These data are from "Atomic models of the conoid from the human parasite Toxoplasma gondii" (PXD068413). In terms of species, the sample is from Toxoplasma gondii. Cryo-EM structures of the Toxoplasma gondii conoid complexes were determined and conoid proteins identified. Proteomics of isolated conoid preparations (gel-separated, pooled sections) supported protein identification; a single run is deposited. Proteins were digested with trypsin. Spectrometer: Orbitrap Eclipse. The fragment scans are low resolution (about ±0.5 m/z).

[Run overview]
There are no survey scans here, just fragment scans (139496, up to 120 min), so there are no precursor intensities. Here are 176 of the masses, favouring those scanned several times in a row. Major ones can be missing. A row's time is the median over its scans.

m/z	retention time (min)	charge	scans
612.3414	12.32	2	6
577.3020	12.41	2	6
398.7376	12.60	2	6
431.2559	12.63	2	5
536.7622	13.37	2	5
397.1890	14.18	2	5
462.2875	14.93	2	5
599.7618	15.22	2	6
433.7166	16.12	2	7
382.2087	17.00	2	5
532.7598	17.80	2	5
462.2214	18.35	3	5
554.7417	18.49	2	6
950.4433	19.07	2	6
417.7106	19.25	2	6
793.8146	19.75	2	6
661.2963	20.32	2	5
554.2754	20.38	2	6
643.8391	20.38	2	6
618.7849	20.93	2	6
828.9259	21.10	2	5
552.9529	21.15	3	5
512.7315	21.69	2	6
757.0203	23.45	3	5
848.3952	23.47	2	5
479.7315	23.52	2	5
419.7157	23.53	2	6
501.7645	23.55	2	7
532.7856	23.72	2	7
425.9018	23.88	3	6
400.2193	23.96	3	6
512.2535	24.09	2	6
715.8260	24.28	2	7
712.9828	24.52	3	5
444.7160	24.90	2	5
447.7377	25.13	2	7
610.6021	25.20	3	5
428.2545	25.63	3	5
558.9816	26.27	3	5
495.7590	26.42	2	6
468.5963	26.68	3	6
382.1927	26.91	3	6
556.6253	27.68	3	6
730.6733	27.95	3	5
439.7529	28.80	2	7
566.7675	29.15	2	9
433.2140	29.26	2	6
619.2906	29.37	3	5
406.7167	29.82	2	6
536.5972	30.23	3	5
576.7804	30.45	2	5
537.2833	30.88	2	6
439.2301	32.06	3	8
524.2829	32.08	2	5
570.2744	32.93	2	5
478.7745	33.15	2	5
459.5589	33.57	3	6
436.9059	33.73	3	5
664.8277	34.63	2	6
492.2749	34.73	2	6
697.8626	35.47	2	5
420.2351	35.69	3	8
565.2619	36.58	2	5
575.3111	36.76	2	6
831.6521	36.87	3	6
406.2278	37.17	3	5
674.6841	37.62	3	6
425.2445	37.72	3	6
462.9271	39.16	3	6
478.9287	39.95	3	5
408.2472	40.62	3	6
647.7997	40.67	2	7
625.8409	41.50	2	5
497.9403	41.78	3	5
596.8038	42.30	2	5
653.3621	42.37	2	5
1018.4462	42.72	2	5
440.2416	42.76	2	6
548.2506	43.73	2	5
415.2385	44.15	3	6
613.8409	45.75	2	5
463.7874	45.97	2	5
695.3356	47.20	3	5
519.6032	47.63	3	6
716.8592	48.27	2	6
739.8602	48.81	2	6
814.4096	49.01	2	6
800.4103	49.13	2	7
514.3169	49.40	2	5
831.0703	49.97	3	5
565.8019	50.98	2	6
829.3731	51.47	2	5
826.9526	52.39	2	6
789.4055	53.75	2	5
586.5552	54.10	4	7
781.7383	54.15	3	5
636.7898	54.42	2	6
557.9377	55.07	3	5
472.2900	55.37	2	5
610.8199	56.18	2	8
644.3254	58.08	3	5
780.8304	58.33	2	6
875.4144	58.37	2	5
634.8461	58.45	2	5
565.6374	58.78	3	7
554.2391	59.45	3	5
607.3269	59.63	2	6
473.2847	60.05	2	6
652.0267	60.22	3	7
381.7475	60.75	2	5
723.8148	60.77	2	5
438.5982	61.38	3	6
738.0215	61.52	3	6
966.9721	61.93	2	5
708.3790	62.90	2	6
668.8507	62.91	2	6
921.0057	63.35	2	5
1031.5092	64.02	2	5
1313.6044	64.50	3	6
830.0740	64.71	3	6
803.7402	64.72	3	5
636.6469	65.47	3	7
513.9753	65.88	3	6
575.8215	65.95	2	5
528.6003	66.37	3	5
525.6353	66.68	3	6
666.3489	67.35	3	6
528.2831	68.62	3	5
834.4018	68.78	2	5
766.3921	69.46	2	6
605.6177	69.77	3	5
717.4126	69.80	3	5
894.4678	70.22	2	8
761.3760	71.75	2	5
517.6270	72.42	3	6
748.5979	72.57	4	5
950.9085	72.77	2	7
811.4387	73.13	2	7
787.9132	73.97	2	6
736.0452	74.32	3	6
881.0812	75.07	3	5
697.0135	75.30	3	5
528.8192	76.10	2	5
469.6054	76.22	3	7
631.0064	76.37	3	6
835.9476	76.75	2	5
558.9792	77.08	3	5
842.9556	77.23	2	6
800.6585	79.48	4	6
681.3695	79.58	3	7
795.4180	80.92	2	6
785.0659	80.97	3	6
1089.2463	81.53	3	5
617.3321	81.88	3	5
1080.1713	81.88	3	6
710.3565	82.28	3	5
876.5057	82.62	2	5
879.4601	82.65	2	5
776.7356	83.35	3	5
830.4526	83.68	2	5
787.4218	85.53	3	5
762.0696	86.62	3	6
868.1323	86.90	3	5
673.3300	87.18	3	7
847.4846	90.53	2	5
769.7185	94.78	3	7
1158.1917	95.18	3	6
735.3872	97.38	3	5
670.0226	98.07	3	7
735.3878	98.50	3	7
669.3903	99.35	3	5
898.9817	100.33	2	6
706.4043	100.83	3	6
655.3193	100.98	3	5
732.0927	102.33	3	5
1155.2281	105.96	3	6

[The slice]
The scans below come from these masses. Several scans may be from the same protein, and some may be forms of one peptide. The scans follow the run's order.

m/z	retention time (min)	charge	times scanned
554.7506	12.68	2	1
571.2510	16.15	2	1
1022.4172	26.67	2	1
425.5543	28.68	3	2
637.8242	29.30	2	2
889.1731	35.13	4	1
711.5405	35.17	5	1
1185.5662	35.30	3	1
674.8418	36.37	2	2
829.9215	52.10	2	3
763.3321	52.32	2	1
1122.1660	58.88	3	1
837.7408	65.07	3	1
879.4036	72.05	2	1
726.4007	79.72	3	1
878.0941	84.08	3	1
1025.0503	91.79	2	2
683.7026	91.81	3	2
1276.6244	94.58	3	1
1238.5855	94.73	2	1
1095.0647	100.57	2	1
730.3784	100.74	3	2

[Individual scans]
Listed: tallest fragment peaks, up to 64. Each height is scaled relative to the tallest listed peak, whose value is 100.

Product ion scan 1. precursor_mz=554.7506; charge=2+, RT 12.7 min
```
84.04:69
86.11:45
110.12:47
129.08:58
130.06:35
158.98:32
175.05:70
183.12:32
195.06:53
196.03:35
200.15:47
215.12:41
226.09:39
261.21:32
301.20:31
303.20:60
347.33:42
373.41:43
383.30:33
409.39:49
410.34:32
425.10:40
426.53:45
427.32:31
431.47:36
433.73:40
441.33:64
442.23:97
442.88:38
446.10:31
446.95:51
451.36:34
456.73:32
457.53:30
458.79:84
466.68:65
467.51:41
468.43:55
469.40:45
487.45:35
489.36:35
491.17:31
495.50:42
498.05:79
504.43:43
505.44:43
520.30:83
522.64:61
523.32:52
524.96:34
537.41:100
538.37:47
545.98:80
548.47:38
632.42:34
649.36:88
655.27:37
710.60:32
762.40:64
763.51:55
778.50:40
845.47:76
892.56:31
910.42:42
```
Matches:
- AQM[Oxidation]IEESER: 80%
Peak annotations: 175.05: y1 +R, 520.30: y4 +ESE, 649.36: y5 +E, 762.40: y6 +I, 200.15: b2 +AQ, 347.33: b3 +M[Oxidation], 183.12: b2-17, 545.98: p-18^2, 86.11: imm. L/I

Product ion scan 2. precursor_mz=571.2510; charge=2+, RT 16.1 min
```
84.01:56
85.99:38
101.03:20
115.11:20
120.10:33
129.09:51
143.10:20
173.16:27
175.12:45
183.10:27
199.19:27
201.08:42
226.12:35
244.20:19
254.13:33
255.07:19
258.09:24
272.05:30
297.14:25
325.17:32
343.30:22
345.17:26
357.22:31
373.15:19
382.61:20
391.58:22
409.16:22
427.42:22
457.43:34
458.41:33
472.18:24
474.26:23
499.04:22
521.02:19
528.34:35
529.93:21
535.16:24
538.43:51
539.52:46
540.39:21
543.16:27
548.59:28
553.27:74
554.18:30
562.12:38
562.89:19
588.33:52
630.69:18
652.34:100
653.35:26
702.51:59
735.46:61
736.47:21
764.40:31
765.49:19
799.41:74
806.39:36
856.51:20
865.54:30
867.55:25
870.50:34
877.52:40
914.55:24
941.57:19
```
Matches:
- EAAAFNESM[Oxidation]R: 99%
Peak annotations: 175.12: y1 +R, 409.16: y3 +SM[Oxidation], 538.43: y4 +E, 652.34: y5 +N, 799.41: y6 +F, 870.50: y7 +A, 941.57: y8 +A, 201.08: b2 +EA, 272.05: b3 +A, 343.30: b4 +A, 183.10: b2-18, 254.13: b3-18, 325.17: b4-18, 472.18: b5-18, 173.16: a2, 244.20: a3, 562.12: p-18^2, 120.10: imm. F, 653.35: y5 13C

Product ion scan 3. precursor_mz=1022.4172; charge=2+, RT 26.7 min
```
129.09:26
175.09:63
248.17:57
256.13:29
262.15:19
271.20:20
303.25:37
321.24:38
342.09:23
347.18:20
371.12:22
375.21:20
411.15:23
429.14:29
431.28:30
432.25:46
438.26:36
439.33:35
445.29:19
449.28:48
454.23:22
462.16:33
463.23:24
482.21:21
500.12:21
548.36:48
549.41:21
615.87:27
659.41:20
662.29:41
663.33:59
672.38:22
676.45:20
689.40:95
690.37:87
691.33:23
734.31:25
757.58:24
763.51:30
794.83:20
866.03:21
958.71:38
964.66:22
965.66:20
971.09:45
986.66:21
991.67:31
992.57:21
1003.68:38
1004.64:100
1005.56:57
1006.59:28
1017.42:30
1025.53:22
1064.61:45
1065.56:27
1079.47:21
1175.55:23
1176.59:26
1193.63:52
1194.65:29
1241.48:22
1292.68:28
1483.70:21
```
Matches:
- EDDSASM[Oxidation]VEGDESQVQSSK: 90%
Peak annotations: 321.24: y3 +SSK, 449.28: y4 +Q, 548.36: y5 +V, 676.45: y6 +Q, 763.51: y7 +S, 1064.61: y10 +GDE, 1193.63: y11 +E, 1292.68: y12 +V, 129.09: y1-18, 303.25: y3-18, 431.28: y4-18, 432.25: y4-17, 659.41: y6-17, 1175.55: y11-18, 1176.59: y11-17, 342.09: b3-18, 429.14: b4-18, 500.12: b5-18, 734.31: b7-18, 549.41: y5 13C, 1065.56: y10 13C, 1194.65: y11 13C

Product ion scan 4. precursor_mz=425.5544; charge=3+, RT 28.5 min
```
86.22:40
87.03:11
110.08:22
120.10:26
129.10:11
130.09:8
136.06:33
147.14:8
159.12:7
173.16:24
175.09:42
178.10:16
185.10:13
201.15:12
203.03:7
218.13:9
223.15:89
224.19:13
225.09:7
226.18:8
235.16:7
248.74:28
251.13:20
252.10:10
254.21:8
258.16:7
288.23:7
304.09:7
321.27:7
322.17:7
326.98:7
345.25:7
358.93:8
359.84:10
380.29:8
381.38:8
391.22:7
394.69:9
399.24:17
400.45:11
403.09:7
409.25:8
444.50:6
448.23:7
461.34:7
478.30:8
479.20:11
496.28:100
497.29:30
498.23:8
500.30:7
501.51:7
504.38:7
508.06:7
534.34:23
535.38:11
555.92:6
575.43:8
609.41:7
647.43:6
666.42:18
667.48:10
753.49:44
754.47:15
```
Matches:
- SYASISGIPSHR: 99%
Peak annotations: 175.09: y1 +R, 399.24: y3 +SH, 496.28: y4 +P, 248.74: y4^2, 753.49: y7 +SGI, 251.13: b2 +SY, 322.17: b3 +A, 409.25: b4 +S, 478.30: y4-18, 304.09: b3-18, 391.22: b4-18, 223.15: a2, 666.42: y6 or b7, 86.22: imm. L/I, 110.08: imm. H, 136.06: imm. Y, 497.29: y4 13C, 754.47: y7 13C

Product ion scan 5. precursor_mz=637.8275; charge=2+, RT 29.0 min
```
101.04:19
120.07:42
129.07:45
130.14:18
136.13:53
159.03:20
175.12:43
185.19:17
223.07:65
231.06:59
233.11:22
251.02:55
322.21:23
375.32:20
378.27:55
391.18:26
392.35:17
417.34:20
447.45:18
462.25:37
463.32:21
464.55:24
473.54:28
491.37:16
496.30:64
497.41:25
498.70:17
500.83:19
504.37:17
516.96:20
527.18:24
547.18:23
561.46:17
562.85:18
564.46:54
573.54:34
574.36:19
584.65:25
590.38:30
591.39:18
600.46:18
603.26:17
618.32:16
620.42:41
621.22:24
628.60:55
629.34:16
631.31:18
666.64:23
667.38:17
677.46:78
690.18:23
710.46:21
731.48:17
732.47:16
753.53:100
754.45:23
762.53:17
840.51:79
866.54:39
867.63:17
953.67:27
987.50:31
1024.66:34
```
The same neutral mass as scan 4, in a different charge state. Recurring here: that scan's b2, b3, y1, y4 and y7.
Matches:
- SYASISGIPSHR: 99%
Peak annotations: 175.12: y1 +R, 496.30: y4 +PSH, 753.53: y7 +SGI, 866.54: y8 +I, 953.67: y9 +S, 1024.66: y10 +A, 251.02: b2 +SY, 322.21: b3 +A, 233.11: b2-18, 391.18: b4-18, 504.37: b5-18, 223.07: a2, 666.64: y6 or b7, 628.60: p-18^2, 136.13: imm. Y, 497.41: y4 13C, 754.45: y7 13C, 867.63: y8 13C

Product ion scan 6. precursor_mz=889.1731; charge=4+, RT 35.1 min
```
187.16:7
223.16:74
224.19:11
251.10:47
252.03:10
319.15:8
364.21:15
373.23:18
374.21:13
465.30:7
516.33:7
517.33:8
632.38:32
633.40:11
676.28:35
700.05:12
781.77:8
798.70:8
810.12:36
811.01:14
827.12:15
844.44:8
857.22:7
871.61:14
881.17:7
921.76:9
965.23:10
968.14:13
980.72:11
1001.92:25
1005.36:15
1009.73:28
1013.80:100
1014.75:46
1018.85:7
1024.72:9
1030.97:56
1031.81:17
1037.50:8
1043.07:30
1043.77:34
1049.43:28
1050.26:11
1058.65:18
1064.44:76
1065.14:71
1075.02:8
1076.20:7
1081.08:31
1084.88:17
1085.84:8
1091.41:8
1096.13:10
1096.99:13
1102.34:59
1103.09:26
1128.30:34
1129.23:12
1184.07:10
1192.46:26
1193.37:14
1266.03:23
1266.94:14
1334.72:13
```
Matches:
- SYLTSTSM[Oxidation]HFQSAAPSSQNRPGSLQNKPSESGR: 99%
Peak annotations: 319.15: y3 +SGR, 632.38: y6 +PSE, 921.76: y17^2, 965.23: y18^2 +S, 1013.80: y19^2 +P, 676.28: y19^3, 1049.43: y20^2 +A, 700.05: y20^3, 1084.88: y21^2 +A, 1128.30: y22^2 +S, 1192.46: y23^2 +Q, 1266.03: y24^2 +F, 844.44: y24^3, 968.14: y27^3 +SM[Oxidation]H, 1030.97: y29^3 +ST, 1064.44: y30^3 +T, 251.10: b2 +SY, 364.21: b3 +L, 465.30: b4 +T, 517.33: y5-18, 223.16: a2, 1102.34: y31^3 or b31-18^3, 633.40: y6 13C

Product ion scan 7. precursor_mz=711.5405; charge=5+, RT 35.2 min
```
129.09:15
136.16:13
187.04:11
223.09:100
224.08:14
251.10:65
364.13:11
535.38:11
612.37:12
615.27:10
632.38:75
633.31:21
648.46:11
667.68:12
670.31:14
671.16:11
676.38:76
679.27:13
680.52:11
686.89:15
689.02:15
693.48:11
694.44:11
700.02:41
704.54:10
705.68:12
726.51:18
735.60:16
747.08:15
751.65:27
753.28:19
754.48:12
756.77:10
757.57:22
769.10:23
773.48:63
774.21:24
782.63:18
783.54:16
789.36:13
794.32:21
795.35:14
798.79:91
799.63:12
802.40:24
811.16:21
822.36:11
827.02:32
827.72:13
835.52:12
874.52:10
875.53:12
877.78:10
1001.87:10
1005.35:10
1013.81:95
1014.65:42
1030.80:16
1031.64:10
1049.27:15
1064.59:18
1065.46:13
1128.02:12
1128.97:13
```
Same neutral mass as scan 6, in a different charge state and at about the same time. Recurring here: that scan's b2, b3, y6, y19^2, y19^3, y20^2, y20^3 and y22^2.
Matches:
- SYLTSTSM[Oxidation]HFQSAAPSSQNRPGSLQNKPSESGR: 90%
Peak annotations: 535.38: y5, 632.38: y6 +P, 874.52: y8 +NK, 1013.81: y19^2, 676.38: y19^3, 1049.27: y20^2 +A, 700.02: y20^3, 1128.02: y22^2 +SA, 251.10: b2 +SY, 364.13: b3 +L, 223.09: a2, 136.16: imm. Y, 633.31: y6 13C

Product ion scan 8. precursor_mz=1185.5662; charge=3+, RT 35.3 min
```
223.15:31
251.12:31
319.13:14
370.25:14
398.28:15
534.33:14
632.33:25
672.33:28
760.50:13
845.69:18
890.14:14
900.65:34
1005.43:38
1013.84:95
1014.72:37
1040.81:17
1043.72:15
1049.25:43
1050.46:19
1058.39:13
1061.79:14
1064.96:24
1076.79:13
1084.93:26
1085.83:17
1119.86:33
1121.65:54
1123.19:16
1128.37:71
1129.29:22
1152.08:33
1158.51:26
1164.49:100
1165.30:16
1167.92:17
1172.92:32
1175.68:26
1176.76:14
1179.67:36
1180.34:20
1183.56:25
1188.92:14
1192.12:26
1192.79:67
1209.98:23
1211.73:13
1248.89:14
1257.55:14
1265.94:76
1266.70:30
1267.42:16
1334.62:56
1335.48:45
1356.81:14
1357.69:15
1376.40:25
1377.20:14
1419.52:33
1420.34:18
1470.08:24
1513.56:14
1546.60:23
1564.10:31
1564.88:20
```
Matches:
- SYLTSTSM[Oxidation]HFQSAAPSSQNRPGSLQNKPSESGR isolated at M+1: 60%
- SYLTSTSM[Oxidation]HFQSAAPSSQNRPGSLQN[Deamidated]KPSESGR: 15%
- SYLTSTSM[Oxidation]HFQSAAPSSQN[Deamidated]RPGSLQNKPSESGR: 5%
A deamidated peptide is hard to tell from a heavier isotope of the unmodified one.
Peak annotations for the first candidate: 319.13: y3 +SGR, 632.33: y6 +PSE, 760.50: y7 +K, 1356.81: y13, 1013.84: y19^2, 1049.25: y20^2 +A, 1084.93: y21^2 +A, 1128.37: y22^2 +S, 1192.12: y23^2 +Q, 1265.94: y24^2 +F, 1334.62: y25^2 +H, 890.14: y25^3, 251.12: b2 +SY, 900.65: b17^2, 534.33: b5-18, 223.15: a2, 1179.67: p-18^3, 1357.69: y13 13C

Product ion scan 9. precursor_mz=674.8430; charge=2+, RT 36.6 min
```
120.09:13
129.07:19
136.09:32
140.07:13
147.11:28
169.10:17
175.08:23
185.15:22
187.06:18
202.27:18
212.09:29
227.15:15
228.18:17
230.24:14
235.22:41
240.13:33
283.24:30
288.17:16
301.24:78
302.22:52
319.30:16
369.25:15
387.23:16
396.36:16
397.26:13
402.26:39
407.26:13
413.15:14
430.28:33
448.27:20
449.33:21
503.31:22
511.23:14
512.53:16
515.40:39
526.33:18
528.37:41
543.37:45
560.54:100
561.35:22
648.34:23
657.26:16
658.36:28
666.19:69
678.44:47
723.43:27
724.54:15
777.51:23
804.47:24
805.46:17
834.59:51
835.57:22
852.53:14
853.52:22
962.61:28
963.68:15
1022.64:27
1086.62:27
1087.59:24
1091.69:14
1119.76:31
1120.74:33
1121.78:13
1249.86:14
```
Matches:
- QTPGLEGYTPSAK: 98%
Peak annotations: 147.11: y1 +K, 402.26: y4 +PSA, 503.31: y5 +T, 723.43: y7 +GY, 852.53: y8 +E, 1022.64: y10 +GL, 1119.76: y11 +P, 560.54: y11^2, 230.24: b2 +QT, 129.07: y1-18, 288.17: y3-17, 648.34: y6-18, 212.09: b2-18, 202.27: a2, 136.09: imm. Y, 724.54: y7 13C

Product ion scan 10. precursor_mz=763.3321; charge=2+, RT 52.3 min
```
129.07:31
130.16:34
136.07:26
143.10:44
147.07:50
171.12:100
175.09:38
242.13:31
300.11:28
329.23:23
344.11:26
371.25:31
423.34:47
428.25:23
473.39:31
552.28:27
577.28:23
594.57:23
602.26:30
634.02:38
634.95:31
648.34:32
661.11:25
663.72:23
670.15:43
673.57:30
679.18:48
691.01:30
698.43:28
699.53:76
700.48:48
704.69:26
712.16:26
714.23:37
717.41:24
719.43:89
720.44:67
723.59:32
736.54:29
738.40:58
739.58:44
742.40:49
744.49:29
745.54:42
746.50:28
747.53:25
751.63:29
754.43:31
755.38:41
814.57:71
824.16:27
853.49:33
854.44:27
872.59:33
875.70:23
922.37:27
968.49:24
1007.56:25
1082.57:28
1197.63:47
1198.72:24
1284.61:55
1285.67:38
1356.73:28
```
Matches:
- VAASDNDDWETFR: 99%
Peak annotations: 175.09: y1 +R, 423.34: y3 +TF, 552.28: y4 +E, 738.40: y5 +W, 853.49: y6 +D, 968.49: y7 +D, 1082.57: y8 +N, 1197.63: y9 +D, 1284.61: y10 +S, 171.12: b2 +VA, 242.13: b3 +A, 329.23: b4 +S, 143.10: a2, 754.43: p-18^2, 1198.72: y9 13C, 1285.67: y10 13C

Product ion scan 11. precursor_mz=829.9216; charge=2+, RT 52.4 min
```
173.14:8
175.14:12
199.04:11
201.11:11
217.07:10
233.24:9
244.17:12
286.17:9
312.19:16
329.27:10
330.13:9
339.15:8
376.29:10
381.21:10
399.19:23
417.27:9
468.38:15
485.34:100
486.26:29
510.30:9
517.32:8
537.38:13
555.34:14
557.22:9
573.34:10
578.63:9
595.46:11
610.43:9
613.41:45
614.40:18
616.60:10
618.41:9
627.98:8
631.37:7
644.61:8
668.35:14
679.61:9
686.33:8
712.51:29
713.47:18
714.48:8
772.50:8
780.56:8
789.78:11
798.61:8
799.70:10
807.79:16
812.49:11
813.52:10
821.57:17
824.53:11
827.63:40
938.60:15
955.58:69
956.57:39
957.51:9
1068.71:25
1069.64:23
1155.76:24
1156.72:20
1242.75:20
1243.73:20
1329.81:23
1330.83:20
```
Matches:
- ESLSSSIQDVQPGGVR: 99%
Peak annotations: 175.14: y1 +R, 485.34: y5, 613.41: y6 +Q, 712.51: y7 +V, 827.63: y8 +D, 955.58: y9 +Q, 1068.71: y10 +I, 1155.76: y11 +S, 578.63: y11^2, 1242.75: y12 +S, 1329.81: y13 +S, 217.07: b2 +ES, 417.27: b4 +LS, 468.38: y5-17, 595.46: y6-18, 938.60: y9-17, 312.19: b3-18, 399.19: b4-18, 573.34: b6-18, 686.33: b7-18, 614.40: y6 13C, 956.57: y9 13C, 1156.72: y11 13C, 1330.83: y13 13C

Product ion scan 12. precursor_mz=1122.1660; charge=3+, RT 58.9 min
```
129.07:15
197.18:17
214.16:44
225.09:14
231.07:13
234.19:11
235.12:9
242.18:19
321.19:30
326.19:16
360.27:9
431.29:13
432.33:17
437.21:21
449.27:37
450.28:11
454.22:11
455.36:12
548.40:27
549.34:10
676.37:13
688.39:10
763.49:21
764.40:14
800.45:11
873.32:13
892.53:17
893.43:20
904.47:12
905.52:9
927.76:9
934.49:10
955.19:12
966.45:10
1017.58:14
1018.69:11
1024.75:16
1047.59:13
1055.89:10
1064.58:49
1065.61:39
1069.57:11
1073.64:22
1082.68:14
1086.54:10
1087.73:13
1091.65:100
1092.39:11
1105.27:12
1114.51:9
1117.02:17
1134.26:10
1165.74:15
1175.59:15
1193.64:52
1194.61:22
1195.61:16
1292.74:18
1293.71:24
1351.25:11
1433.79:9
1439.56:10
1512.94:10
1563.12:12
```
Compared with scan 3, this peptide measures about 1320.66 Da heavier. Recurring here: that scan's y3, y4, y5, y6, y7 and y10.
Matches:
- QLTEESFSLGTKEDDSASM[Oxidation]VEGDESQVQSSK: 99%
Peak annotations: 234.19: y2 +SK, 321.19: y3 +S, 449.27: y4 +Q, 548.40: y5 +V, 676.37: y6 +Q, 763.49: y7 +S, 892.53: y8 +E, 1064.58: y10 +GD, 1165.74: y22^2, 893.43: y25^3 +FSL, 242.18: b2 +QL, 688.39: b6, 431.29: y4-18, 432.33: y4-17, 1047.59: y10-17, 326.19: b3-17, 454.22: b4-18, 455.36: b4-17, 904.47: b8-18, 1017.58: b9-18, 1433.79: b13-17, 214.16: a2, 1293.71: a12, 1086.54: y20^2 or b20^2, 1175.59: y11-18 or b11-18, 1193.64: y11 or b11, 1292.74: y12 or b24-18^2, 450.28: y4 13C, 549.34: y5 13C, 1018.69: b9-18 13C, 1065.61: y10 13C

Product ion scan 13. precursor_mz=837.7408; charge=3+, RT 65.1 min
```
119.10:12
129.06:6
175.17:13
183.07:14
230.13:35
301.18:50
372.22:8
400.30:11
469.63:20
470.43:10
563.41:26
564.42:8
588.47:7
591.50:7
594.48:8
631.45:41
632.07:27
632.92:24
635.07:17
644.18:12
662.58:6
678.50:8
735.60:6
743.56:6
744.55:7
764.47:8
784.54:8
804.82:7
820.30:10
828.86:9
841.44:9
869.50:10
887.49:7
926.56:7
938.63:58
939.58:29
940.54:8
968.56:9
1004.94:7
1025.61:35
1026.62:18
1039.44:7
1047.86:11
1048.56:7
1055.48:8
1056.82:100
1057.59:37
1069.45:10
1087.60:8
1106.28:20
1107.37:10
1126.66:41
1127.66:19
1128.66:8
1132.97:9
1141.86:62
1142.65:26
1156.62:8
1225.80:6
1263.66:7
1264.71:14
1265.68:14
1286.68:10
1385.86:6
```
Matches:
- TQAVPTRGDESGSVTSPYDQLFR: 99%
Peak annotations: 175.17: y1 +R, 563.41: y4 +QLF, 678.50: y5 +D, 841.44: y6 +Y, 938.63: y7 +P, 1025.61: y8 +S, 1126.66: y9 +T, 1225.80: y10 +V, 1056.82: y19^2, 1106.28: y20^2 +V, 1141.86: y21^2 +A, 230.13: b2 +TQ, 301.18: b3 +A, 400.30: b4 +V, 926.56: b9, 1055.48: b10 +E, 1286.68: b13 +SGS, 644.18: b13^2, 1385.86: b14 +V, 784.54: y14-18^2, 591.50: b12-18^2, 635.07: b13-18^2, 564.42: y4 13C, 939.58: y7 13C, 1026.62: y8 13C, 1127.66: y9 13C

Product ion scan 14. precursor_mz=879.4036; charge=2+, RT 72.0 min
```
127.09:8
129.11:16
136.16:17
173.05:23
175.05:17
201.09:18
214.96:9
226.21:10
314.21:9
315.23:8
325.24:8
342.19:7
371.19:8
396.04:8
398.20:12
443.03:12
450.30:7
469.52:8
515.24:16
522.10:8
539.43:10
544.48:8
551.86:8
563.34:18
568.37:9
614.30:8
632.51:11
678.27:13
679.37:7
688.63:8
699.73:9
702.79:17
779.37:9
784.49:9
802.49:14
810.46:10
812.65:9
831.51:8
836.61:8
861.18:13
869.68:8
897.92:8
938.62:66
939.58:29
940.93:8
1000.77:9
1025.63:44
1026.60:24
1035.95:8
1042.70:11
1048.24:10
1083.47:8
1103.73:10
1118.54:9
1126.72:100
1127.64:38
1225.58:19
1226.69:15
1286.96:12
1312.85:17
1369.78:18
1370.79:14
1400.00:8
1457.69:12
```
Relative to scan 13, this peptide measures about 753.41 Da lighter. The peaks in common include that scan's y1, y4, y5, y7, y8, y9 and y10. Moved by the same mass: that scan's b9 to 173.05 (b2 here), b14 to 632.51 (b7 here).
Matches:
- GDESGSVTSPYDQLFR: 99%
Peak annotations: 175.05: y1 +R, 563.34: y4 +QLF, 678.27: y5 +D, 938.62: y7 +PY, 1025.63: y8 +S, 1126.72: y9 +T, 1225.58: y10 +V, 1312.85: y11 +S, 1369.78: y12 +G, 173.05: b2 +GD, 632.51: b7, 371.19: b4-18, 515.24: b6-18, 614.30: b7-18, 802.49: b9-18, 136.16: imm. Y, 679.37: y5 13C, 939.58: y7 13C, 1026.60: y8 13C, 1127.64: y9 13C, 1226.69: y10 13C, 1370.79: y12 13C

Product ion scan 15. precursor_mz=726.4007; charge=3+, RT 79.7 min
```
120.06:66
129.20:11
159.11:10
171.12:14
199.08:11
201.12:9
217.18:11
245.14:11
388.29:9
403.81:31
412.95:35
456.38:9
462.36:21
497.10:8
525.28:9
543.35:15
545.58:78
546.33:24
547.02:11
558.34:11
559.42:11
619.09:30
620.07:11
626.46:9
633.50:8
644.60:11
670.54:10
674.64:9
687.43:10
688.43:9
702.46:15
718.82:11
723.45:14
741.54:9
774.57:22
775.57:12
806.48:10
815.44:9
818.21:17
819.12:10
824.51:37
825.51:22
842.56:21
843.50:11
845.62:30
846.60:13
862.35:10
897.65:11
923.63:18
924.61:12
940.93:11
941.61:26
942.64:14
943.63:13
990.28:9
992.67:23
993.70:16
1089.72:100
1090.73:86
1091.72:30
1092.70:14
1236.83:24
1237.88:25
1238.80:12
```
Matches:
- TPVSASPTTVFPFASEGLLKK: 99%
Peak annotations: 388.29: y3 +LKK, 687.43: y6 +EGL, 774.57: y7 +S, 845.62: y8 +A, 992.67: y9 +F, 497.10: y9^2, 1089.72: y10 +P, 545.58: y10^2, 1236.83: y11 +F, 619.09: y11^2, 818.21: y15^2, 940.93: y18^2 +SAS, 990.28: y19^2 +V, 199.08: b2 +TP, 456.38: b5 +VSA, 543.35: b6 +S, 741.54: b8 +PT, 842.56: b9 +T, 941.61: b10 +V, 702.46: b14^2, 129.20: y1-18, 670.54: y6-17, 723.45: b8-18, 824.51: b9-18, 923.63: b10-18, 462.36: b10-18^2, 171.12: a2, 412.95: y11^3 or b9-18^2, 120.06: imm. F, 775.57: y7 13C, 825.51: b9-18 13C, 843.50: b9 13C, 846.60: y8 13C, 924.61: b10-18 13C, 942.64: b10 13C, 993.70: y9 13C, 1090.73: y10 13C

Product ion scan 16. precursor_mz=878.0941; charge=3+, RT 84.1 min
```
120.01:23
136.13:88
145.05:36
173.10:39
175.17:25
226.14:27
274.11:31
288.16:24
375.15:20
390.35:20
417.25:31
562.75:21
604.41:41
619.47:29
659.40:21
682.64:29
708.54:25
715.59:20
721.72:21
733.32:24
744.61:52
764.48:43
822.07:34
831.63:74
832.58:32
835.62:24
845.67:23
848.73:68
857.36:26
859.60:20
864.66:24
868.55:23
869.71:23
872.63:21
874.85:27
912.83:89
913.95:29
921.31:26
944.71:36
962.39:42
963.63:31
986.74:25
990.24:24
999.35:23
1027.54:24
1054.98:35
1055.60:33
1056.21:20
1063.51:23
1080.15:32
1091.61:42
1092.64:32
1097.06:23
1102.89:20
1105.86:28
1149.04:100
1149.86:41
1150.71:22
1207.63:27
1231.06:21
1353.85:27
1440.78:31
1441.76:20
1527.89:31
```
Matches:
- TAYSTGEVAGPASSFDFLSPTGWKR: 99%
Peak annotations: 175.17: y1 +R, 274.11: y4^2 +GWK, 744.61: y6 +PT, 831.63: y7 +S, 944.71: y8 +L, 1091.61: y9 +F, 1353.85: y11 +FD, 1440.78: y12 +S, 1527.89: y13 +S, 764.48: y13^2, 848.73: y15^2 +PA, 912.83: y17^2 +AG, 962.39: y18^2 +V, 1054.98: y20^2 +GE, 1105.86: y21^2 +T, 1149.04: y22^2 +S, 1231.06: y23^2 +Y, 173.10: b2 +TA, 1063.51: b22-18^2, 145.05: a2, 120.01: imm. F, 136.13: imm. Y, 832.58: y7 13C, 1092.64: y9 13C, 1441.76: y12 13C

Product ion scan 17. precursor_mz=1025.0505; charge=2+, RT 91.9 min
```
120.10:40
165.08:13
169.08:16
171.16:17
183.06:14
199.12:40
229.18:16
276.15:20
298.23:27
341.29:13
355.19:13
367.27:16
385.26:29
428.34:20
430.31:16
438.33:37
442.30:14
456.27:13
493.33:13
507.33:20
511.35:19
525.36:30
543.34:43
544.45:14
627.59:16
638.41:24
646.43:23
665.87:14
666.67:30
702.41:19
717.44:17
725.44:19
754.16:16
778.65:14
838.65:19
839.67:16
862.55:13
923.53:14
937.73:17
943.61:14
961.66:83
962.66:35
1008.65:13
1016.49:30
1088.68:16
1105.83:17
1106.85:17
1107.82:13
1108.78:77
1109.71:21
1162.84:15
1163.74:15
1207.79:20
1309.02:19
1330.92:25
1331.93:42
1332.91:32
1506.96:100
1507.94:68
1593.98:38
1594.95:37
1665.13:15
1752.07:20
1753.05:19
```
Against scan 15, this peptide measures about 128.09 Da lighter. The peaks in common include that scan's b2, b5 and b6. Moved by the same mass, divided by the ion's charge: that scan's y7 to 646.43 (y6 here), y8 to 717.44 (y7 here), y10 to 961.66 (y9 here), y11 to 1108.78 (y10 here), y15^2 to 754.16 (y14^2 here).
Matches:
- TPVSASPTTVFPFASEGLLK: 99%
Peak annotations: 430.31: y4, 646.43: y6 +SE, 717.44: y7 +A, 961.66: y9 +PF, 1108.78: y10 +F, 1207.79: y11 +V, 1506.96: y14 +PTT, 754.16: y14^2, 1593.98: y15 +S, 1665.13: y16 +A, 1752.07: y17 +S, 199.12: b2 +TP, 298.23: b3 +V, 385.26: b4 +S, 456.27: b5 +A, 543.34: b6 +S, 1088.68: b11, 943.61: y9-18, 367.27: b4-18, 438.33: b5-18, 525.36: b6-18, 923.53: b10-18, 171.16: a2, 428.34: a5, 1016.49: p-18^2, 120.10: imm. F, 544.45: b6 13C, 962.66: y9 13C, 1109.71: y10 13C, 1507.94: y14 13C, 1594.95: y15 13C, 1753.05: y17 13C

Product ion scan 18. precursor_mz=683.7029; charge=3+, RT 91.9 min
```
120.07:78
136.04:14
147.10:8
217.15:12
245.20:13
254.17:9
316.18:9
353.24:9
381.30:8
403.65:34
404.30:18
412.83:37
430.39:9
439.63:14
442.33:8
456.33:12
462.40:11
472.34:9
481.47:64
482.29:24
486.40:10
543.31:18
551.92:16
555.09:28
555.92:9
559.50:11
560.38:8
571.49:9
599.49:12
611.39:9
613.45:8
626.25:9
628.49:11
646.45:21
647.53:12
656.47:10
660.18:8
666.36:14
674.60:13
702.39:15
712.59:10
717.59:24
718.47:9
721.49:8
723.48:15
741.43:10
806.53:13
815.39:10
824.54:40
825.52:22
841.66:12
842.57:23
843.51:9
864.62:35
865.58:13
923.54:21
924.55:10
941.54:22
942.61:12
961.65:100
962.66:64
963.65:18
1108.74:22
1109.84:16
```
The same neutral mass as scan 17, in a different charge state and at about the same time. Shared peaks include scan 17's b5, b6, y4, y6, y7, y9 and y10.
Matches:
- TPVSASPTTVFPFASEGLLK: 99%
Peak annotations: 147.10: y1 +K, 430.39: y4 +GLL, 559.50: y5 +E, 646.45: y6 +S, 717.59: y7 +A, 864.62: y8 +F, 961.65: y9 +P, 481.47: y9^2, 1108.74: y10 +F, 555.09: y10^2, 456.33: b5, 543.31: b6 +S, 741.43: b8 +PT, 842.57: b9 +T, 941.54: b10 +V, 702.39: b14^2, 628.49: y6-18, 723.48: b8-18, 824.54: b9-18, 462.40: b10-18^2, 120.07: imm. F, 647.53: y6 13C, 718.47: y7 13C, 825.52: b9-18 13C, 843.51: b9 13C, 865.58: y8 13C, 942.61: b10 13C, 962.66: y9 13C, 1109.84: y10 13C

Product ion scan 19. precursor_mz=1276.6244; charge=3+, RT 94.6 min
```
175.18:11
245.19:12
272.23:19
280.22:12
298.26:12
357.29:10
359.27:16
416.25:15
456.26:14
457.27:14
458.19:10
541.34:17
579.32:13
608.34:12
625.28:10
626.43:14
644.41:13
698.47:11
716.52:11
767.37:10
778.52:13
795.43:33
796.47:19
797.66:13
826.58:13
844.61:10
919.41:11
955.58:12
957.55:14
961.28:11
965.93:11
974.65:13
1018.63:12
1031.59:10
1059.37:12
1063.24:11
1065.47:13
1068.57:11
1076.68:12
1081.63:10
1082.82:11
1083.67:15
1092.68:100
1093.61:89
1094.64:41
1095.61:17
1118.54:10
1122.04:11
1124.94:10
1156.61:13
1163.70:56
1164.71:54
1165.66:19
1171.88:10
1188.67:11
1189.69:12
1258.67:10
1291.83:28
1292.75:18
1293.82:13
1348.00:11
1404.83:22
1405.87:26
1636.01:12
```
Matches:
- STSPVTASLEQSPFETVSVSSATELQAPSISEYGSPR isolated at M+1: 90%
Peak annotations: 175.18: y1 +R, 272.23: y2 +P, 359.27: y3 +S, 416.25: y4 +G, 579.32: y5 +Y, 795.43: y7 +SE, 1092.68: y10 +PSI, 1163.70: y11 +A, 1291.83: y12 +Q, 1404.83: y13 +L, 644.41: b7, 1188.67: b12, 974.65: b19^2, 626.43: b7-18, 826.58: b9-18, 955.58: b10-18, 796.47: y7 13C, 1292.75: y12 13C

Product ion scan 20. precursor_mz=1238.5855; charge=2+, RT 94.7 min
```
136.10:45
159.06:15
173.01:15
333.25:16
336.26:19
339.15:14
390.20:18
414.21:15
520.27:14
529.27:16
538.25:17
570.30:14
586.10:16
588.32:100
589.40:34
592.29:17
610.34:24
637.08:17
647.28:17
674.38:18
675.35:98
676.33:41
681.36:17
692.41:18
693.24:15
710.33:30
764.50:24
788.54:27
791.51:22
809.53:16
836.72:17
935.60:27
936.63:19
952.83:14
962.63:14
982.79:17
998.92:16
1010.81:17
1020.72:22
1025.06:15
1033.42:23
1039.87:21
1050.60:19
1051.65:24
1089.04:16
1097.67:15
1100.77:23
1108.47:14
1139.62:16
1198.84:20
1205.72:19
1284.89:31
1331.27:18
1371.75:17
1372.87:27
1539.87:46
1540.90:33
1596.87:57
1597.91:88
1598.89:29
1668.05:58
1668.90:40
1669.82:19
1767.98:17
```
Relative to scan 16, the neutral mass is about 156.10 Da lighter. Recurring here: that scan's b2. Moved by the same mass: that scan's y6 to 588.32 (y5 here), y7 to 675.35 (y6 here), y8 to 788.54 (y7 here), y9 to 935.60 (y8 here), y12 to 1284.89 (y11 here).
Matches:
- TAYSTGEVAGPASSFDFLSPTGWK: 99%
Peak annotations: 333.25: y2 +WK, 390.20: y3 +G, 588.32: y5 +PT, 675.35: y6 +S, 788.54: y7 +L, 935.60: y8 +F, 1050.60: y9 +D, 1284.89: y11 +SF, 1371.75: y12 +S, 1539.87: y14 +PA, 1596.87: y15 +G, 1668.05: y16 +A, 173.01: b2 +TA, 336.26: b3 +Y, 710.33: b7, 809.53: b8 +V, 570.30: y5-18, 692.41: b7-18, 791.51: b8-18, 136.10: imm. Y, 159.06: imm. W, 589.40: y5 13C, 676.33: y6 13C, 936.63: y8 13C, 1540.90: y14 13C, 1668.90: y16 13C

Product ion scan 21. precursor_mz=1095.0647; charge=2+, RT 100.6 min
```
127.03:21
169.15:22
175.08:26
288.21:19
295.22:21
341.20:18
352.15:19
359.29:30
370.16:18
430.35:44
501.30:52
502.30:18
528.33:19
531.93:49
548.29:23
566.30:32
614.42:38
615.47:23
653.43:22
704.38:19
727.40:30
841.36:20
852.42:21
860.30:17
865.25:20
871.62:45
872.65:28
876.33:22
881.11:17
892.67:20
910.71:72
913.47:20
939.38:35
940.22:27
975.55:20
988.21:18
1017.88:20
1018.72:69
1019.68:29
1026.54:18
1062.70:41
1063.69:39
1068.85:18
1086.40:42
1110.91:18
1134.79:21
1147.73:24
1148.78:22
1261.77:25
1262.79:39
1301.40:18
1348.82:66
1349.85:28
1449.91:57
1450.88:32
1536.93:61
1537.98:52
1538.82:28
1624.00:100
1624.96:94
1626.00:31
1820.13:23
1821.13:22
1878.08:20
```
Matches:
- GPSAGPVSSTSNEFGSLLAAALR: 99%
Peak annotations: 175.08: y1 +R, 288.21: y2 +L, 359.29: y3 +A, 430.35: y4 +A, 501.30: y5 +A, 614.42: y6 +L, 727.40: y7 +L, 871.62: y9 +GS, 1018.72: y10 +F, 1147.73: y11 +E, 1261.77: y12 +N, 1348.82: y13 +S, 1449.91: y14 +T, 1536.93: y15 +S, 1624.00: y16 +S, 1820.13: y18 +PV, 910.71: y18^2, 939.38: y19^2 +G, 370.16: b5, 566.30: b7 +PV, 653.43: b8 +S, 841.36: b10 +ST, 341.20: y3-18, 295.22: b4-18, 352.15: b5-18, 548.29: b7-18, 127.03: a2, 1086.40: p-18^2, 502.30: y5 13C, 872.65: y9 13C, 1019.68: y10 13C, 1349.85: y13 13C, 1450.88: y14 13C, 1537.98: y15 13C, 1624.96: y16 13C, 1821.13: y18 13C

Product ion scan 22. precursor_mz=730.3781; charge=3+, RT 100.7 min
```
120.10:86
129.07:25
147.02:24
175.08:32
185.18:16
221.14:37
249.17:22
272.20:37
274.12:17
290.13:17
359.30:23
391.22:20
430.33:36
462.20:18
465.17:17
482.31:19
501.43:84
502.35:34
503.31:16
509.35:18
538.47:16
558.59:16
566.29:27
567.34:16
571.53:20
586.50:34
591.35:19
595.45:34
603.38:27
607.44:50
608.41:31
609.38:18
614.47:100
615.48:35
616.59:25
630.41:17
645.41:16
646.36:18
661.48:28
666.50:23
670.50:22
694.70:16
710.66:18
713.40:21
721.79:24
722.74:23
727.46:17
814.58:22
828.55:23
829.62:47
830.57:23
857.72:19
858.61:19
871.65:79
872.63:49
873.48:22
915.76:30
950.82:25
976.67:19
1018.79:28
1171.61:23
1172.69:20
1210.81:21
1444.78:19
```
Same neutral mass as scan 21, at another charge and at about the same time. Shared peaks include that scan's y1, y3, y4, y5, y6, y7, y9 and y10.
Matches:
- GPSAGPVSSTSNEFGSLLAAALR: 90%
Peak annotations: 175.08: y1 +R, 359.30: y3 +AL, 430.33: y4 +A, 501.43: y5 +A, 614.47: y6 +L, 727.46: y7 +L, 814.58: y8 +S, 871.65: y9 +G, 1018.79: y10 +F, 566.29: b7, 465.17: b11^2, 1171.61: b13 +NE, 586.50: b13^2, 915.76: b20^2, 1444.78: b16-18, 120.10: imm. F, 502.35: y5 13C, 615.48: y6 13C, 872.63: y9 13C, 1172.69: b13 13C

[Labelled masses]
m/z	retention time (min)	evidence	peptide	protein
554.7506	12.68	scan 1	AQM[Oxidation]IEESER (uncertain)	Uncharacterized protein (S8G224), if the peptide is right
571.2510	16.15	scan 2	EAAAFNESM[Oxidation]R	Omega secalin, putative (S8EZU9)
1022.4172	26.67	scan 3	EDDSASM[Oxidation]VEGDESQVQSSK	Omega secalin, putative (S8EZU9)
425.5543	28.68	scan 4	SYASISGIPSHR	Omega secalin, putative (S8EZU9)
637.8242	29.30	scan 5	SYASISGIPSHR	Omega secalin, putative (S8EZU9)
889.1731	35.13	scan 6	SYLTSTSM[Oxidation]HFQSAAPSSQNRPGSLQNKPSESGR	Omega secalin, putative (S8EZU9)
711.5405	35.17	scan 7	SYLTSTSM[Oxidation]HFQSAAPSSQNRPGSLQNKPSESGR	Omega secalin, putative (S8EZU9)
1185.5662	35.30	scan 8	SYLTSTSM[Oxidation]HFQSAAPSSQNRPGSLQNKPSESGR isolated at M+1 (uncertain)	Omega secalin, putative (S8EZU9)
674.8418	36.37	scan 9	QTPGLEGYTPSAK	Omega secalin, putative (S8EZU9)
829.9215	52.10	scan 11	ESLSSSIQDVQPGGVR	Omega secalin, putative (S8EZU9)
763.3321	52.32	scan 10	VAASDNDDWETFR	Uncharacterized protein (S8G224)
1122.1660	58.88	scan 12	QLTEESFSLGTKEDDSASM[Oxidation]VEGDESQVQSSK	Omega secalin, putative (S8EZU9)
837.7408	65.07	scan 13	TQAVPTRGDESGSVTSPYDQLFR	Omega secalin, putative (S8EZU9)
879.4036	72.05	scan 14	GDESGSVTSPYDQLFR	Omega secalin, putative (S8EZU9)
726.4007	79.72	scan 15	TPVSASPTTVFPFASEGLLKK	Omega secalin, putative (S8EZU9)
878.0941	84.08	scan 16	TAYSTGEVAGPASSFDFLSPTGWKR	Omega secalin, putative (S8EZU9)
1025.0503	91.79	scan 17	TPVSASPTTVFPFASEGLLK	Omega secalin, putative (S8EZU9)
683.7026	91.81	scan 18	TPVSASPTTVFPFASEGLLK	Omega secalin, putative (S8EZU9)
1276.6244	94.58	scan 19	STSPVTASLEQSPFETVSVSSATELQAPSISEYGSPR isolated at M+1	Omega secalin, putative (S8EZU9)
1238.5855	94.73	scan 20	TAYSTGEVAGPASSFDFLSPTGWK	Omega secalin, putative (S8EZU9)
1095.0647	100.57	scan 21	GPSAGPVSSTSNEFGSLLAAALR	Omega secalin, putative (S8EZU9)
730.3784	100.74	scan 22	GPSAGPVSSTSNEFGSLLAAALR	Omega secalin, putative (S8EZU9)

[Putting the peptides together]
- Scans 2, 3, 4, 5, 6, 7, 8, 9, 11, 12, 13, 14, 15, 16, 17, 18, 19, 20, 21 and 22: 15 peptides of Omega secalin, putative (TGME49_231960, S8EZU9). These scans cover residues 1190-1214, 1276-1308, 1315-1347, 1422-1458, 1469-1491, 1632-1662, 1748-1775, 1786-1806 and 1811-1823 of its 1904 residues.